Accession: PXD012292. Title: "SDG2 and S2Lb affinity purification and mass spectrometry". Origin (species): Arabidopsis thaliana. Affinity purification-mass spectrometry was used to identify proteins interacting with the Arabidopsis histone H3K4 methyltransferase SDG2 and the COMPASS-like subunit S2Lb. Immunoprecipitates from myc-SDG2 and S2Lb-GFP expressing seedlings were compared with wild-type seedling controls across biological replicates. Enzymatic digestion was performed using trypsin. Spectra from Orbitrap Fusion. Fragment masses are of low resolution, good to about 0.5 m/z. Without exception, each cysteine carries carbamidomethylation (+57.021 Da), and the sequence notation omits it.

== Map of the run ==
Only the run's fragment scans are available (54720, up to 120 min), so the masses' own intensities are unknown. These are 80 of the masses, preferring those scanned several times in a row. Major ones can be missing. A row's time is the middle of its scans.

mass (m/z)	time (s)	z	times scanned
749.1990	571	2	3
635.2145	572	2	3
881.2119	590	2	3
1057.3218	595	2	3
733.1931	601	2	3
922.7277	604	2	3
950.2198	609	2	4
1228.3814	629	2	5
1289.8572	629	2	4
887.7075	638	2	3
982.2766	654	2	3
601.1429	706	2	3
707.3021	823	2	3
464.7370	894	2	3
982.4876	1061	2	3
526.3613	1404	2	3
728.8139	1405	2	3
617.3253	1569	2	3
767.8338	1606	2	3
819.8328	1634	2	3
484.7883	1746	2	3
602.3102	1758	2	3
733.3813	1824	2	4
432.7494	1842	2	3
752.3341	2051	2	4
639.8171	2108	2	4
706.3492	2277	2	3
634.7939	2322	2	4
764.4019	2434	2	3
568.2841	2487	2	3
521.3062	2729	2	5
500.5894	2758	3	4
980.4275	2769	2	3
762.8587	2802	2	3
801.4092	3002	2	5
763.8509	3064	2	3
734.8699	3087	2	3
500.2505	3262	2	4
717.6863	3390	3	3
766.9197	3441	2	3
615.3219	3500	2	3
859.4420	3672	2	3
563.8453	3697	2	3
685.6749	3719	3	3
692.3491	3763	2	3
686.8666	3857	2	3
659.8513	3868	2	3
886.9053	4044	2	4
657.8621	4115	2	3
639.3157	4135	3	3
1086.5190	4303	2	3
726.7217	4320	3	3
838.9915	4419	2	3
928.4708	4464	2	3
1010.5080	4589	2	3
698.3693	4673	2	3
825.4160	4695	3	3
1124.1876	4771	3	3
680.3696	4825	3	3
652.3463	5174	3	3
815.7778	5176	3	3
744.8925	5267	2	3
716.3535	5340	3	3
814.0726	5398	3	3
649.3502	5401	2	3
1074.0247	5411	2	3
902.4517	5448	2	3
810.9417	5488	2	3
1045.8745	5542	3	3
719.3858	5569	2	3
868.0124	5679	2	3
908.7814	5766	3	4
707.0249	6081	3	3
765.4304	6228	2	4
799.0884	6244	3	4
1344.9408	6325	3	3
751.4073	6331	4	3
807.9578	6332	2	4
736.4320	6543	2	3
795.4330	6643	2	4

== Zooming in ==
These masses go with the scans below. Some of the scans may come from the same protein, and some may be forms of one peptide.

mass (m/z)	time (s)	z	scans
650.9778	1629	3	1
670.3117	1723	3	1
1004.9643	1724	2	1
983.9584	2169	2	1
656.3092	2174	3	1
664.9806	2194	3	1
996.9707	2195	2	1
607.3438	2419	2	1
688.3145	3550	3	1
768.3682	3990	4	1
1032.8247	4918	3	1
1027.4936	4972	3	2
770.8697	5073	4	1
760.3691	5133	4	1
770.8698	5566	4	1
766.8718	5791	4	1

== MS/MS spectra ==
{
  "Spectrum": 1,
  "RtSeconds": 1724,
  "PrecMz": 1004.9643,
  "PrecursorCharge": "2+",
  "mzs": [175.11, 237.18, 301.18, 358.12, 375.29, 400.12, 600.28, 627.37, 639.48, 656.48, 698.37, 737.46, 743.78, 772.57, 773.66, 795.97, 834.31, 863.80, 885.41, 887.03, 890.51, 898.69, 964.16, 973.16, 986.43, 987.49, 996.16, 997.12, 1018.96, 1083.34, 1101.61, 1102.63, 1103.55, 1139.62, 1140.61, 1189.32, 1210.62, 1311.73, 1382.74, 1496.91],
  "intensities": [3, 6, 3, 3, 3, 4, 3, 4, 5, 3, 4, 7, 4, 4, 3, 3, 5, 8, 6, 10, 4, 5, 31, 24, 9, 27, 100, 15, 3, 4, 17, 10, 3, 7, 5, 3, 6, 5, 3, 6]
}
Plausible peptides:
1) [Acetyl]-GHYLNATAGTCEEM[Oxidation]IKR: 45%
2) [Acetyl]-GHYLNATAGTCEEM[Oxidation]LKR: 45%
3) none of these: 10%
These differ only by I and L, which have the same mass.
Source protein: Ribulose bisphosphate carboxylase large chain (rbcL, O03042) (or a close relative)
Fragments explained for the leading candidate: {"175.11": "y1 +R", "1139.62": "y9", "1210.62": "y10 +A", "1311.73": "y11 +T", "656.48": "y11++", "1382.74": "y12 +A", "1496.91": "y13 +N", "887.03": "y15++ +YL", "237.18": "b2 +[Acetyl]-GH", "400.12": "b3 +Y", "627.37": "b5 +LN", "698.37": "b6 +A", "996.16": "precursor-H2O++", "1140.61": "y9 isotope"}

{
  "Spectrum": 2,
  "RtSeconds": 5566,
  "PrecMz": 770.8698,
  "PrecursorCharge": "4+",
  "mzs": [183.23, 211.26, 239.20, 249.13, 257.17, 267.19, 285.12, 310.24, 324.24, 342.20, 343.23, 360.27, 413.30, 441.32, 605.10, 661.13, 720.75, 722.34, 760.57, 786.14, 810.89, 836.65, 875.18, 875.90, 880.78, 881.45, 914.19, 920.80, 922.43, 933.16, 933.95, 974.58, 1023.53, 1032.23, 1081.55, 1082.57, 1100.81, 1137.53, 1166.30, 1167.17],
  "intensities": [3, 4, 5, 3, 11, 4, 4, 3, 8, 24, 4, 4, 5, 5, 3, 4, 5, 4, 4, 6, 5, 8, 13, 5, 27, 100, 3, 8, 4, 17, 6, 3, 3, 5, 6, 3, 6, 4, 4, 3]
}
Plausible peptides:
1) [Acetyl]-ELGVPIVMHDYLTGGFTANTSLSHYCR: 80%
2) none of these: 20%
Source protein: Ribulose bisphosphate carboxylase large chain (rbcL, O03042), if the peptide is right
Peaks accounted for: {"722.34": "y5", "922.43": "y7 +SL", "1023.53": "y8 +T", "1137.53": "y9 +N", "786.14": "y14++", "836.65": "y15++ +T", "974.58": "y17++ +YL", "1032.23": "y18++ +D", "1100.81": "y19++ +H", "1166.30": "y20++ +M", "880.78": "y23+++ +PIV", "933.16": "y25+++ +GV", "285.12": "b2 +[Acetyl]-EL", "342.20": "b3 +G", "441.32": "b4 +V", "881.45": "b8", "267.19": "b2-H2O", "324.24": "b3-H2O", "257.17": "a2", "413.30": "a4", "875.18": "y23-NH3+++ or y23-H2O+++"}

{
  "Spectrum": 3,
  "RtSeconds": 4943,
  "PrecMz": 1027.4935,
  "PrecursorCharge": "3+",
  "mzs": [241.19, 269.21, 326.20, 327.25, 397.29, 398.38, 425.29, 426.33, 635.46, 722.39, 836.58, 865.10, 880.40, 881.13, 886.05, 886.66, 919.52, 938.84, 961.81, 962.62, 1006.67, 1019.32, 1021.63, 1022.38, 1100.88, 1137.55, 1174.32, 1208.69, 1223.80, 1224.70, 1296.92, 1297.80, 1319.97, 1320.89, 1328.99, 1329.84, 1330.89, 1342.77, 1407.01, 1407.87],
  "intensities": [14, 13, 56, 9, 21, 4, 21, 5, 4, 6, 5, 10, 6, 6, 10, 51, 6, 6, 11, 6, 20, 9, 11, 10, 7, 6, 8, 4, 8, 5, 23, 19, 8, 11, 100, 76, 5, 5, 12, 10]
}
Plausible peptides:
1) [Delta:H(2)C(2)]-ELGVPIVM[Oxidation]HDYLTGGFTANTSLSHYCR: 75%
2) [Delta:H(2)C(2)]-ELGVPIVMH[Oxidation]DYLTGGFTANTSLSHYCR: 10%
3) none of these: 15%
Same sequence; the site is what is uncertain.
Source protein: Ribulose bisphosphate carboxylase large chain (rbcL, O03042)
Fragments explained for the leading candidate: {"722.39": "y5", "1137.55": "y9", "1208.69": "y10 +A", "836.58": "y15++", "1100.88": "y19++", "1174.32": "y20++ +M[Oxidation]", "1328.99": "y23++ +PIV", "919.52": "y24+++ +V", "1407.01": "y25++ +G", "269.21": "b2 +[Delta:H(2)C(2)]-EL", "326.20": "b3 +G", "425.29": "b4 +V", "1296.92": "b11", "886.66": "b16++", "241.19": "a2", "397.29": "a4", "1223.80": "y21++ or b23++", "1021.63": "precursor-H2O+++", "426.33": "b4 isotope", "1297.80": "b11 isotope"}

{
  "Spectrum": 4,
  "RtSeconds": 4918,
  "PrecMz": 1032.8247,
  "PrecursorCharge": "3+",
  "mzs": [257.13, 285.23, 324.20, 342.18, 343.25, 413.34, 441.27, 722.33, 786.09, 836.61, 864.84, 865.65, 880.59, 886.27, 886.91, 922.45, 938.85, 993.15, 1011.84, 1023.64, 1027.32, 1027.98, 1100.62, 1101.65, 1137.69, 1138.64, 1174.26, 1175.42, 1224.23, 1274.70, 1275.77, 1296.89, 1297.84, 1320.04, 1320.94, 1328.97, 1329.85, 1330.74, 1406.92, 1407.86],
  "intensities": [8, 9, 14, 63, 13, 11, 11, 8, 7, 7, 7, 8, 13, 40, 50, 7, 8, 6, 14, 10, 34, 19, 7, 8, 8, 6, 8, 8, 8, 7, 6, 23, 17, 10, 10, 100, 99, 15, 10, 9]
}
Plausible peptides:
1) [Acetyl]-ELGVPIVM[Oxidation]HDYLTGGFTANTSLSHYCR: 30%
2) none of these: 70%
Source protein: Ribulose bisphosphate carboxylase large chain (rbcL, O03042), if the peptide is right
Peaks accounted for: {"722.33": "y5", "922.45": "y7 +SL", "1137.69": "y9 +NT", "786.09": "y14++", "836.61": "y15++ +T", "1100.62": "y19++", "1174.26": "y20++ +M[Oxidation]", "1328.97": "y23++ +PIV", "886.27": "y23+++", "1406.92": "y25++ +GV", "285.23": "b2 +[Acetyl]-EL", "342.18": "b3 +G", "441.27": "b4 +V", "324.20": "b3-H2O", "257.13": "a2", "413.34": "a4", "1023.64": "y8 or y18-NH3++", "1138.64": "y9 isotope"}

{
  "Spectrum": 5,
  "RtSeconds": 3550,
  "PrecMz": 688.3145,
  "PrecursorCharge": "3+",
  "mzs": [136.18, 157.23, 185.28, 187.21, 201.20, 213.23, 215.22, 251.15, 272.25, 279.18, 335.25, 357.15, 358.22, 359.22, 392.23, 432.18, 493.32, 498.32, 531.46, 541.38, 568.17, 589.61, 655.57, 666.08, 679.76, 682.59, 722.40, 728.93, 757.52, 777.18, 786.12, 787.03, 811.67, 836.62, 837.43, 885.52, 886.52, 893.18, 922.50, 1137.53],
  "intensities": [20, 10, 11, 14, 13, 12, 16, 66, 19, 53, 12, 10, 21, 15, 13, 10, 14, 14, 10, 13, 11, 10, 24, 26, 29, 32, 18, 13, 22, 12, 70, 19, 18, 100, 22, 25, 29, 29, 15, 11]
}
Plausible peptides:
1) DYLTGGFTANTSLSHYCR: 99%
Source protein: Ribulose bisphosphate carboxylase large chain (rbcL, O03042)
Peaks accounted for: {"335.25": "y2 +CR", "498.32": "y3 +Y", "722.40": "y5 +SH", "922.50": "y7 +SL", "1137.53": "y9 +NT", "655.57": "y11++ +TA", "728.93": "y12++ +F", "757.52": "y13++ +G", "786.12": "y14++ +G", "836.62": "y15++ +T", "893.18": "y16++ +L", "279.18": "b2 +DY", "392.23": "b3 +L", "493.32": "b4 +T", "157.23": "y1-H2O", "251.15": "a2", "682.59": "precursor-H2O+++", "136.18": "Y immonium"}

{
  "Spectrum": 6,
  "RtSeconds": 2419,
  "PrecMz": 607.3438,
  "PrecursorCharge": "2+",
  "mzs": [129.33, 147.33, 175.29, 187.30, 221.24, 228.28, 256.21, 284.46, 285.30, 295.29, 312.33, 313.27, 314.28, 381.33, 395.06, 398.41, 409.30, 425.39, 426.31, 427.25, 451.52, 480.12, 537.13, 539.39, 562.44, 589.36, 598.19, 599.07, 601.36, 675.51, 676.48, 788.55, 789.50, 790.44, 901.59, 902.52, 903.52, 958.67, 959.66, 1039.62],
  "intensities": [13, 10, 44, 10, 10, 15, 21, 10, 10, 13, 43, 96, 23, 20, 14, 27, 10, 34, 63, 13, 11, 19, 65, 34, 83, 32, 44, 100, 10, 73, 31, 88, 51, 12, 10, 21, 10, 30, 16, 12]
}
Plausible peptides:
1) [Delta:H(2)C(2)]-DNGLLLHIHR: 90%
Source protein: Ribulose bisphosphate carboxylase large chain (rbcL, O03042)
Peaks accounted for: {"175.29": "y1 +R", "312.33": "y2 +H", "425.39": "y3 +I", "562.44": "y4 +H", "675.51": "y5 +L", "788.55": "y6 +L", "395.06": "y6++", "901.59": "y7 +L", "451.52": "y7++", "958.67": "y8 +G", "480.12": "y8++", "537.13": "y9++ +N", "256.21": "b2 +[Delta:H(2)C(2)]-DN", "313.27": "b3 +G", "426.31": "b4 +L", "539.39": "b5 +L", "902.52": "b8 +LHI", "1039.62": "b9 +H", "409.30": "b4-NH3", "228.28": "a2", "285.30": "a3", "295.29": "y2-NH3 or b3-H2O", "598.19": "precursor-H2O++", "427.25": "b4 isotope", "676.48": "y5 isotope", "903.52": "b8 isotope", "959.66": "y8 isotope"}

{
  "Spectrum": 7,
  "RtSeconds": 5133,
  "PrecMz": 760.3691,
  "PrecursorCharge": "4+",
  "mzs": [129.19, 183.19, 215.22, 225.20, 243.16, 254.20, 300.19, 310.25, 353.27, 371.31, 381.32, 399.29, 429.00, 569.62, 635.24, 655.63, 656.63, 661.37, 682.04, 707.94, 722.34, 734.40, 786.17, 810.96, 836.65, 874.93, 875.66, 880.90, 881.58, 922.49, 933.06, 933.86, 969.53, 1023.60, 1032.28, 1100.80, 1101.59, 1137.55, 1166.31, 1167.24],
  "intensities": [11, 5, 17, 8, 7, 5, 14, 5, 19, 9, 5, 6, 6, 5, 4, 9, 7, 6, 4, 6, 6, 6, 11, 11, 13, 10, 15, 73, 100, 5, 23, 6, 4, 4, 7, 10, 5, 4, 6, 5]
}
Against scan 5, this peptide measures about 975.53 Da heavier. Recurring here: scan 5's y5, y7, y9, y11++, y14++ and y15++.
Plausible peptides:
1) ELGVPIVMHDYLTGGFTANTSLSHYCR: 99%
Source protein: Ribulose bisphosphate carboxylase large chain (rbcL, O03042)
Peaks accounted for: {"635.24": "y4", "722.34": "y5 +S", "922.49": "y7 +SL", "1137.55": "y9 +NT", "655.63": "y11++ +TA", "786.17": "y14++ +GGF", "836.65": "y15++ +T", "1032.28": "y18++ +DYL", "1100.80": "y19++ +H", "1166.31": "y20++ +M", "810.96": "y21+++ +V", "880.90": "y23+++ +PI", "933.06": "y25+++ +GV", "243.16": "b2 +EL", "300.19": "b3 +G", "399.29": "b4 +V", "874.93": "y23-H2O+++", "225.20": "b2-H2O", "381.32": "b4-H2O", "215.22": "a2", "371.31": "a4"}

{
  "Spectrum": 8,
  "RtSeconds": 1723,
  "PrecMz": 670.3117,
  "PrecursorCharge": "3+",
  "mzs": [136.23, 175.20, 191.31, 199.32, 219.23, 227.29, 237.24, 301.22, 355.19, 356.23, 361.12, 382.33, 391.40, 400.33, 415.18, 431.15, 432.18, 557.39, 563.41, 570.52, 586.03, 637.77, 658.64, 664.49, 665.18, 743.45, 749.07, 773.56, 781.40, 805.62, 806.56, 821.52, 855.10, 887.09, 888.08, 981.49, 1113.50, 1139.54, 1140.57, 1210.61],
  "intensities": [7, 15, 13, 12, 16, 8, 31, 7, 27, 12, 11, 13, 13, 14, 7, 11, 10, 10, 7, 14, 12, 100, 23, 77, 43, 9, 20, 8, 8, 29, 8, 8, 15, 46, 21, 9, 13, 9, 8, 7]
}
Plausible peptides:
1) [Acetyl]-GHYLNATAGTCEEM[Oxidation]IKR: 40%
2) [Acetyl]-GHYLNATAGTCEEM[Oxidation]LKR: 40%
3) none of these: 20%
These differ only by I and L, which have the same mass.
Source protein: Ribulose bisphosphate carboxylase large chain (rbcL, O03042) (or a close relative), if the peptide is right
Fragments explained for the leading candidate: {"175.20": "y1 +R", "563.41": "y4 +M[Oxidation]IK", "821.52": "y6 +EE", "981.49": "y7 +C", "1139.54": "y9 +GT", "570.52": "y9++", "1210.61": "y10 +A", "749.07": "y13++ +NAT", "805.62": "y14++ +L", "887.09": "y15++ +Y", "637.77": "y16+++ +H", "237.24": "b2 +[Acetyl]-GH", "219.23": "b2-H2O", "382.33": "b3-H2O", "781.40": "b7-H2O", "400.33": "b3 or b7++", "586.03": "b11-H2O++ or y15-H2O+++", "664.49": "precursor-H2O+++", "136.23": "Y immonium", "1140.57": "y9 isotope"}

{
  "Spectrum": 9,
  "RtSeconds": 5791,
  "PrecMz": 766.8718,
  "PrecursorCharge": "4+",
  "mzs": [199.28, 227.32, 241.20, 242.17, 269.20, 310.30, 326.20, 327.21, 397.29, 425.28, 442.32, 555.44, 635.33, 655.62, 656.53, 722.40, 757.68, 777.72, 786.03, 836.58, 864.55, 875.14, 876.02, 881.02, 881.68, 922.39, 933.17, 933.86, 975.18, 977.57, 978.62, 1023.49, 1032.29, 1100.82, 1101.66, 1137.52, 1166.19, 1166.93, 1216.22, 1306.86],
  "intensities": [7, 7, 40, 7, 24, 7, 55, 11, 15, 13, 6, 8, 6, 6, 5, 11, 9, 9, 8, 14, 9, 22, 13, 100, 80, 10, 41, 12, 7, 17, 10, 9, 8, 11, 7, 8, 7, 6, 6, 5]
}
Compared with scan 7, this peptide measures about 26.01 Da heavier. Shared peaks include scan 7's y11++, y14++, y15++, y18++, y19++, y20++, y23+++ and y25+++. Shifted by that mass: that scan's b2 to 269.20, b3 to 326.20, b4 to 425.28.
Plausible peptides:
1) [Delta:H(2)C(2)]-ELGVPIVMHDYLTGGFTANTSLSHYCR: 90%
Source protein: Ribulose bisphosphate carboxylase large chain (rbcL, O03042)
Peaks accounted for: {"722.40": "y5", "922.39": "y7 +SL", "1023.49": "y8 +T", "1137.52": "y9 +N", "655.62": "y11++ +TA", "757.68": "y13++ +GF", "786.03": "y14++ +G", "836.58": "y15++ +T", "1032.29": "y18++ +DYL", "1100.82": "y19++ +H", "1166.19": "y20++ +M", "881.02": "y23+++ +PIV", "933.17": "y25+++ +GV", "269.20": "b2 +[Delta:H(2)C(2)]-EL", "326.20": "b3 +G", "425.28": "b4 +V", "241.20": "a2", "397.29": "a4", "777.72": "y20+++ or y14-NH3++"}

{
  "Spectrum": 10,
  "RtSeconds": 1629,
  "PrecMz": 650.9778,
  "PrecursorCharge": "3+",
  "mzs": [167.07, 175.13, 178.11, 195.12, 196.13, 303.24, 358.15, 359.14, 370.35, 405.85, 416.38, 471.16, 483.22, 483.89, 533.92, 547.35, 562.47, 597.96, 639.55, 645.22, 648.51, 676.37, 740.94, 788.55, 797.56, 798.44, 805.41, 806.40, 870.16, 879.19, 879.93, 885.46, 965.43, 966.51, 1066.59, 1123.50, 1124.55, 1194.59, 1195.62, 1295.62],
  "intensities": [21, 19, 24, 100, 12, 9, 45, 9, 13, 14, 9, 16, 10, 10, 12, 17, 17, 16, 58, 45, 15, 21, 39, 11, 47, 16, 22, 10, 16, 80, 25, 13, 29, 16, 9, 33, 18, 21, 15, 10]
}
Plausible peptides:
1) GHYLNATAGTCEEMIKR: 50%
2) GHYLNATAGTCEEMLKR: 50%
These differ only by I and L, which have the same mass.
Source protein: Ribulose bisphosphate carboxylase large chain (rbcL, O03042) (or a close relative)
Fragments explained for the leading candidate: {"175.13": "y1 +R", "303.24": "y2 +K", "416.38": "y3 +I", "547.35": "y4 +M", "676.37": "y5 +E", "805.41": "y6 +E", "965.43": "y7 +C", "483.22": "y7++", "1066.59": "y8 +T", "533.92": "y8++", "1123.50": "y9 +G", "562.47": "y9++", "1194.59": "y10 +A", "597.96": "y10++", "1295.62": "y11 +T", "648.51": "y11++", "740.94": "y13++ +NA", "797.56": "y14++ +L", "879.19": "y15++ +Y", "195.12": "b2 +GH", "358.15": "b3 +Y", "471.16": "b4 +L", "885.46": "b9", "788.55": "y14-H2O++", "870.16": "y15-H2O++", "405.85": "b8-H2O++", "879.93": "b16-H2O++", "167.07": "a2", "645.22": "precursor-H2O+++", "359.14": "b3 isotope", "806.40": "y6 isotope", "966.51": "y7 isotope", "1124.55": "y9 isotope", "1195.62": "y10 isotope"}

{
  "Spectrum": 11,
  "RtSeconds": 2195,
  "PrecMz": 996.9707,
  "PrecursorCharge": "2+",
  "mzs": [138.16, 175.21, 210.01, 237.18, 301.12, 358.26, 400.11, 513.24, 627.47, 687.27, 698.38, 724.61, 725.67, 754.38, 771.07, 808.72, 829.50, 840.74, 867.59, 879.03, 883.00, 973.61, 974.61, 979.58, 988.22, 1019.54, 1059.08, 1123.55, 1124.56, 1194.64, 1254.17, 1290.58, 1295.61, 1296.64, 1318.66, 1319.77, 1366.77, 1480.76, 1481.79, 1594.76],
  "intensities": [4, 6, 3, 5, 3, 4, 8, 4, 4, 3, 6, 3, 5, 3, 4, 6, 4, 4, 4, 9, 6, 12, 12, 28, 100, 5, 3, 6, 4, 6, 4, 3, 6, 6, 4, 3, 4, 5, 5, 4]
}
Plausible peptides:
1) [Acetyl]-GHYLNATAGTCEEMIKR: 45%
2) [Acetyl]-GHYLNATAGTCEEMLKR: 45%
3) none of these: 10%
These differ only by I and L, which have the same mass.
Source protein: Ribulose bisphosphate carboxylase large chain (rbcL, O03042) (or a close relative)
Fragments explained for the leading candidate: {"175.21": "y1 +R", "1123.55": "y9", "1194.64": "y10 +A", "1295.61": "y11 +T", "1366.77": "y12 +A", "1480.76": "y13 +N", "879.03": "y15++ +YL", "237.18": "b2 +[Acetyl]-GH", "400.11": "b3 +Y", "513.24": "b4 +L", "627.47": "b5 +N", "698.38": "b6 +A", "988.22": "precursor-H2O++", "1124.56": "y9 isotope", "1481.79": "y13 isotope"}

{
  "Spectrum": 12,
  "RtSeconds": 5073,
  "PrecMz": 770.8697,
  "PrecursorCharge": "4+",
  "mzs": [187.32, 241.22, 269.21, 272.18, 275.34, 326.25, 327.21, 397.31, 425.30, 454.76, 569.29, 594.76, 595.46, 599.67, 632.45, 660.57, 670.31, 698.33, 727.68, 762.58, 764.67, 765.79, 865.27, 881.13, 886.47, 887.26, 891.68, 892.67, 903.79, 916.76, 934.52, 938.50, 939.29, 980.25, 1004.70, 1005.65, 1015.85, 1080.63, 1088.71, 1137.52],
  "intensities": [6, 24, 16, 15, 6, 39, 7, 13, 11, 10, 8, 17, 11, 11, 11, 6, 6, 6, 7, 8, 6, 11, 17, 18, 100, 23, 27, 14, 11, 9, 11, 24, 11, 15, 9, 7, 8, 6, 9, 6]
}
Plausible peptides:
1) [Delta:H(2)C(2)]-ELGVPIVM[Oxidation]HDYLTGGFTANTSLSHYCR: 30%
2) [Delta:H(2)C(2)]-ELGVPIVMH[Oxidation]DYLTGGFTANTSLSHYCR: 5%
3) none of these: 65%
Same sequence; the site is what is uncertain.
Source protein: Ribulose bisphosphate carboxylase large chain (rbcL, O03042), if the peptide is right
Fragments explained for the leading candidate: {"1137.52": "y9", "569.29": "y9++", "938.50": "y25+++", "269.21": "b2 +[Delta:H(2)C(2)]-EL", "326.25": "b3 +G", "425.30": "b4 +V", "241.22": "a2", "397.31": "a4", "886.47": "b16++ or y23+++"}

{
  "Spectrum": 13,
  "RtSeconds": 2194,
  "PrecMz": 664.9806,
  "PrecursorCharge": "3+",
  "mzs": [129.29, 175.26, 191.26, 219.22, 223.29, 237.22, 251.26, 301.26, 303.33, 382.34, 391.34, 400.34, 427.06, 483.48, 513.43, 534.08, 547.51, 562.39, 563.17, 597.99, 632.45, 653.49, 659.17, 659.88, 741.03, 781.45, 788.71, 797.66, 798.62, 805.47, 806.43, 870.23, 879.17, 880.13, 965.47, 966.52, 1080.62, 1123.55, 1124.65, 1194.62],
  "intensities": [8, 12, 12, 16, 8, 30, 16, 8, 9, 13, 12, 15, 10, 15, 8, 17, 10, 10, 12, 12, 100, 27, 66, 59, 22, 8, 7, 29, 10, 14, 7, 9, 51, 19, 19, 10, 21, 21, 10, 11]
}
Plausible peptides:
1) [Acetyl]-GHYLNATAGTCEEMIKR: 40%
2) [Acetyl]-GHYLNATAGTCEEMLKR: 40%
3) none of these: 20%
These differ only by I and L, which have the same mass.
Source protein: Ribulose bisphosphate carboxylase large chain (rbcL, O03042) (or a close relative), if the peptide is right
Fragments explained for the leading candidate: {"175.26": "y1 +R", "303.33": "y2 +K", "547.51": "y4 +MI", "805.47": "y6 +EE", "965.47": "y7 +C", "483.48": "y7++", "534.08": "y8++ +T", "1123.55": "y9 +G", "562.39": "y9++", "1194.62": "y10 +A", "597.99": "y10++", "741.03": "y13++ +NAT", "797.66": "y14++ +L", "879.17": "y15++ +Y", "632.45": "y16+++ +H", "237.22": "b2 +[Acetyl]-GH", "513.43": "b4 +YL", "788.71": "y14-H2O++", "219.22": "b2-H2O", "781.45": "b7-H2O", "400.34": "b7++ or b3", "806.43": "y6 isotope", "966.52": "y7 isotope", "1124.65": "y9 isotope"}

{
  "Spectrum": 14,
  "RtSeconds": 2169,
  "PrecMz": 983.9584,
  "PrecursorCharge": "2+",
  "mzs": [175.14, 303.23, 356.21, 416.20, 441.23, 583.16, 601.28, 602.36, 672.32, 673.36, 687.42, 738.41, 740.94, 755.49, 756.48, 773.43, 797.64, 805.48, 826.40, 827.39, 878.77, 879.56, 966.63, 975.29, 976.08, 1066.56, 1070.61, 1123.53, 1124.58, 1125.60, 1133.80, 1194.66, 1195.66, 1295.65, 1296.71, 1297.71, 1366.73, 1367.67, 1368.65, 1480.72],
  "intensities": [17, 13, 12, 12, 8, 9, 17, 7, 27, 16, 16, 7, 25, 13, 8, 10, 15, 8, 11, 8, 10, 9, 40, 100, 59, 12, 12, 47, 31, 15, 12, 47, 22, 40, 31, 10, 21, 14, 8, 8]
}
Plausible peptides:
1) GH[Oxidation]YLNATAGTCEEMIKR: 35%
2) GH[Oxidation]YLNATAGTCEEMLKR: 35%
3) none of these: 30%
These differ only by I and L, which have the same mass.
Source protein: Ribulose bisphosphate carboxylase large chain (rbcL, O03042) (or a close relative), if the peptide is right
Fragments explained for the leading candidate: {"175.14": "y1 +R", "303.23": "y2 +K", "416.20": "y3 +I", "805.48": "y6 +EEM", "1066.56": "y8 +TC", "1123.53": "y9 +G", "1194.66": "y10 +A", "1295.65": "y11 +T", "1366.73": "y12 +A", "1480.72": "y13 +N", "740.94": "y13++", "797.64": "y14++ +L", "601.28": "b5", "672.32": "b6 +A", "773.43": "b7 +T", "356.21": "b3-H2O", "583.16": "b5-H2O", "755.49": "b7-H2O", "826.40": "b8-H2O", "975.29": "precursor-H2O++", "602.36": "b5 isotope", "1124.58": "y9 isotope", "1195.66": "y10 isotope", "1296.71": "y11 isotope", "1367.67": "y12 isotope"}

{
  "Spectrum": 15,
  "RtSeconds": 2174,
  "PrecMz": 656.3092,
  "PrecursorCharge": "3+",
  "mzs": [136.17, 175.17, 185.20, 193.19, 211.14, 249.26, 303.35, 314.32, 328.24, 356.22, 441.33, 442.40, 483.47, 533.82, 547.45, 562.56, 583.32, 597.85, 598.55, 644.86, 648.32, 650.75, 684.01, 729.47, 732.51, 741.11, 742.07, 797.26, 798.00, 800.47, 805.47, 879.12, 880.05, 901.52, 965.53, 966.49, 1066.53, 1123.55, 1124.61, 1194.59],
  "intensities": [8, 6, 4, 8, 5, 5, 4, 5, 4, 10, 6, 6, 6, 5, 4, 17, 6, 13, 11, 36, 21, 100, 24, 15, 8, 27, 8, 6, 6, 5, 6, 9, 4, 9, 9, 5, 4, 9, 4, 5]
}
Plausible peptides:
1) GH[Oxidation]YLNATAGTCEEMIKR: 35%
2) GH[Oxidation]YLNATAGTCEEMLKR: 35%
3) none of these: 30%
These differ only by I and L, which have the same mass.
Source protein: Ribulose bisphosphate carboxylase large chain (rbcL, O03042) (or a close relative), if the peptide is right
Fragments explained for the leading candidate: {"175.17": "y1 +R", "303.35": "y2 +K", "547.45": "y4 +MI", "805.47": "y6 +EE", "965.53": "y7 +C", "483.47": "y7++", "1066.53": "y8 +T", "533.82": "y8++", "1123.55": "y9 +G", "562.56": "y9++", "1194.59": "y10 +A", "597.85": "y10++", "648.32": "y11++ +T", "684.01": "y12++ +A", "741.11": "y13++ +N", "879.12": "y15++ +YL", "211.14": "b2 +GH[Oxidation]", "901.52": "b9", "193.19": "b2-H2O", "583.32": "b5-H2O", "356.22": "b3-H2O or y8+++", "650.75": "precursor-H2O+++", "136.17": "Y immonium", "966.49": "y7 isotope", "1124.61": "y9 isotope"}

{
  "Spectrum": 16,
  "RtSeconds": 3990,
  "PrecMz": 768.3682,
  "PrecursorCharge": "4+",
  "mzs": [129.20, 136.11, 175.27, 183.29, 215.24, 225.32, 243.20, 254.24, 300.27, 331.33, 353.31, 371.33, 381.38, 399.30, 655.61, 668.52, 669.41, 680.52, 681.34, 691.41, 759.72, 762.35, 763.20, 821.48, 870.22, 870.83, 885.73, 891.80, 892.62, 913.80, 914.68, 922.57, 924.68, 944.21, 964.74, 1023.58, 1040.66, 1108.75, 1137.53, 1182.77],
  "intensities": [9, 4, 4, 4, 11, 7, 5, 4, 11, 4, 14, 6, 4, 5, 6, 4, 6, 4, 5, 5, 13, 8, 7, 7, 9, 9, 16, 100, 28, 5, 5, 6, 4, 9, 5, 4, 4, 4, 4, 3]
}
Plausible peptides:
1) ELGVPIVM[Oxidation]H[Oxidation]DYLTGGFTANTSLSHYCR: 30%
2) ELGVP[Oxidation]IVM[Oxidation]HDYLTGGFTANTSLSHYCR: 5%
3) none of these: 65%
Same sequence; the site is what is uncertain.
Source protein: Ribulose bisphosphate carboxylase large chain (rbcL, O03042), if the peptide is right
Fragments explained for the leading candidate: {"175.27": "y1 +R", "922.57": "y7", "1023.58": "y8 +T", "1137.53": "y9 +N", "655.61": "y11++ +TA", "1108.75": "y19++", "891.80": "y23+++", "924.68": "y24+++ +V", "243.20": "b2 +EL", "300.27": "b3 +G", "399.30": "b4 +V", "885.73": "y23-H2O+++", "225.32": "b2-H2O", "381.38": "b4-H2O", "215.24": "a2", "371.33": "a4", "680.52": "a7", "136.11": "Y immonium"}

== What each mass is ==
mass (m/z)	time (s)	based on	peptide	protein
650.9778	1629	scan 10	GHYLNATAGTCEEMIKR (I or L uncertain)	rbcL (or a close relative)
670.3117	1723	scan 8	[Acetyl]-GHYLNATAGTCEEM[Oxidation]IKR (only a guess)	rbcL (or a close relative), if the peptide is right
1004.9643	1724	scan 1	[Acetyl]-GHYLNATAGTCEEM[Oxidation]IKR (I or L uncertain)	rbcL (or a close relative)
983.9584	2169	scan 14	GH[Oxidation]YLNATAGTCEEMIKR (only a guess)	rbcL (or a close relative), if the peptide is right
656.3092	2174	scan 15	GH[Oxidation]YLNATAGTCEEMIKR (only a guess)	rbcL (or a close relative), if the peptide is right
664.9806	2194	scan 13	[Acetyl]-GHYLNATAGTCEEMIKR (only a guess)	rbcL (or a close relative), if the peptide is right
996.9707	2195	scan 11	[Acetyl]-GHYLNATAGTCEEMIKR (I or L uncertain)	rbcL (or a close relative)
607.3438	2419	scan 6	[Delta:H(2)C(2)]-DNGLLLHIHR	rbcL
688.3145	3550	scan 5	DYLTGGFTANTSLSHYCR	rbcL
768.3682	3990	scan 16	ELGVPIVM[Oxidation]H[Oxidation]DYLTGGFTANTSLSHYCR (only a guess)	rbcL, if the peptide is right
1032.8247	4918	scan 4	[Acetyl]-ELGVPIVM[Oxidation]HDYLTGGFTANTSLSHYCR (only a guess)	rbcL, if the peptide is right
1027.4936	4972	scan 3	[Delta:H(2)C(2)]-ELGVPIVM[Oxidation]HDYLTGGFTANTSLSHYCR (site uncertain)	rbcL
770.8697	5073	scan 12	[Delta:H(2)C(2)]-ELGVPIVM[Oxidation]HDYLTGGFTANTSLSHYCR (only a guess)	rbcL, if the peptide is right
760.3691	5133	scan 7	ELGVPIVMHDYLTGGFTANTSLSHYCR	rbcL
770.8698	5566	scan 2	[Acetyl]-ELGVPIVMHDYLTGGFTANTSLSHYCR (uncertain)	rbcL, if the peptide is right
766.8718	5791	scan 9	[Delta:H(2)C(2)]-ELGVPIVMHDYLTGGFTANTSLSHYCR	rbcL

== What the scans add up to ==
- Scans 1, 3, 5, 6, 7, 9, 10 and 11: 4 peptides of Ribulose bisphosphate carboxylase large chain (rbcL, O03042). These scans cover residues 237-253 and 259-295 of its 479 residues. 1 of the peptides could also come from a close relative. Scans 2, 4, 8, 12, 13, 14, 15 and 16 may belong here too.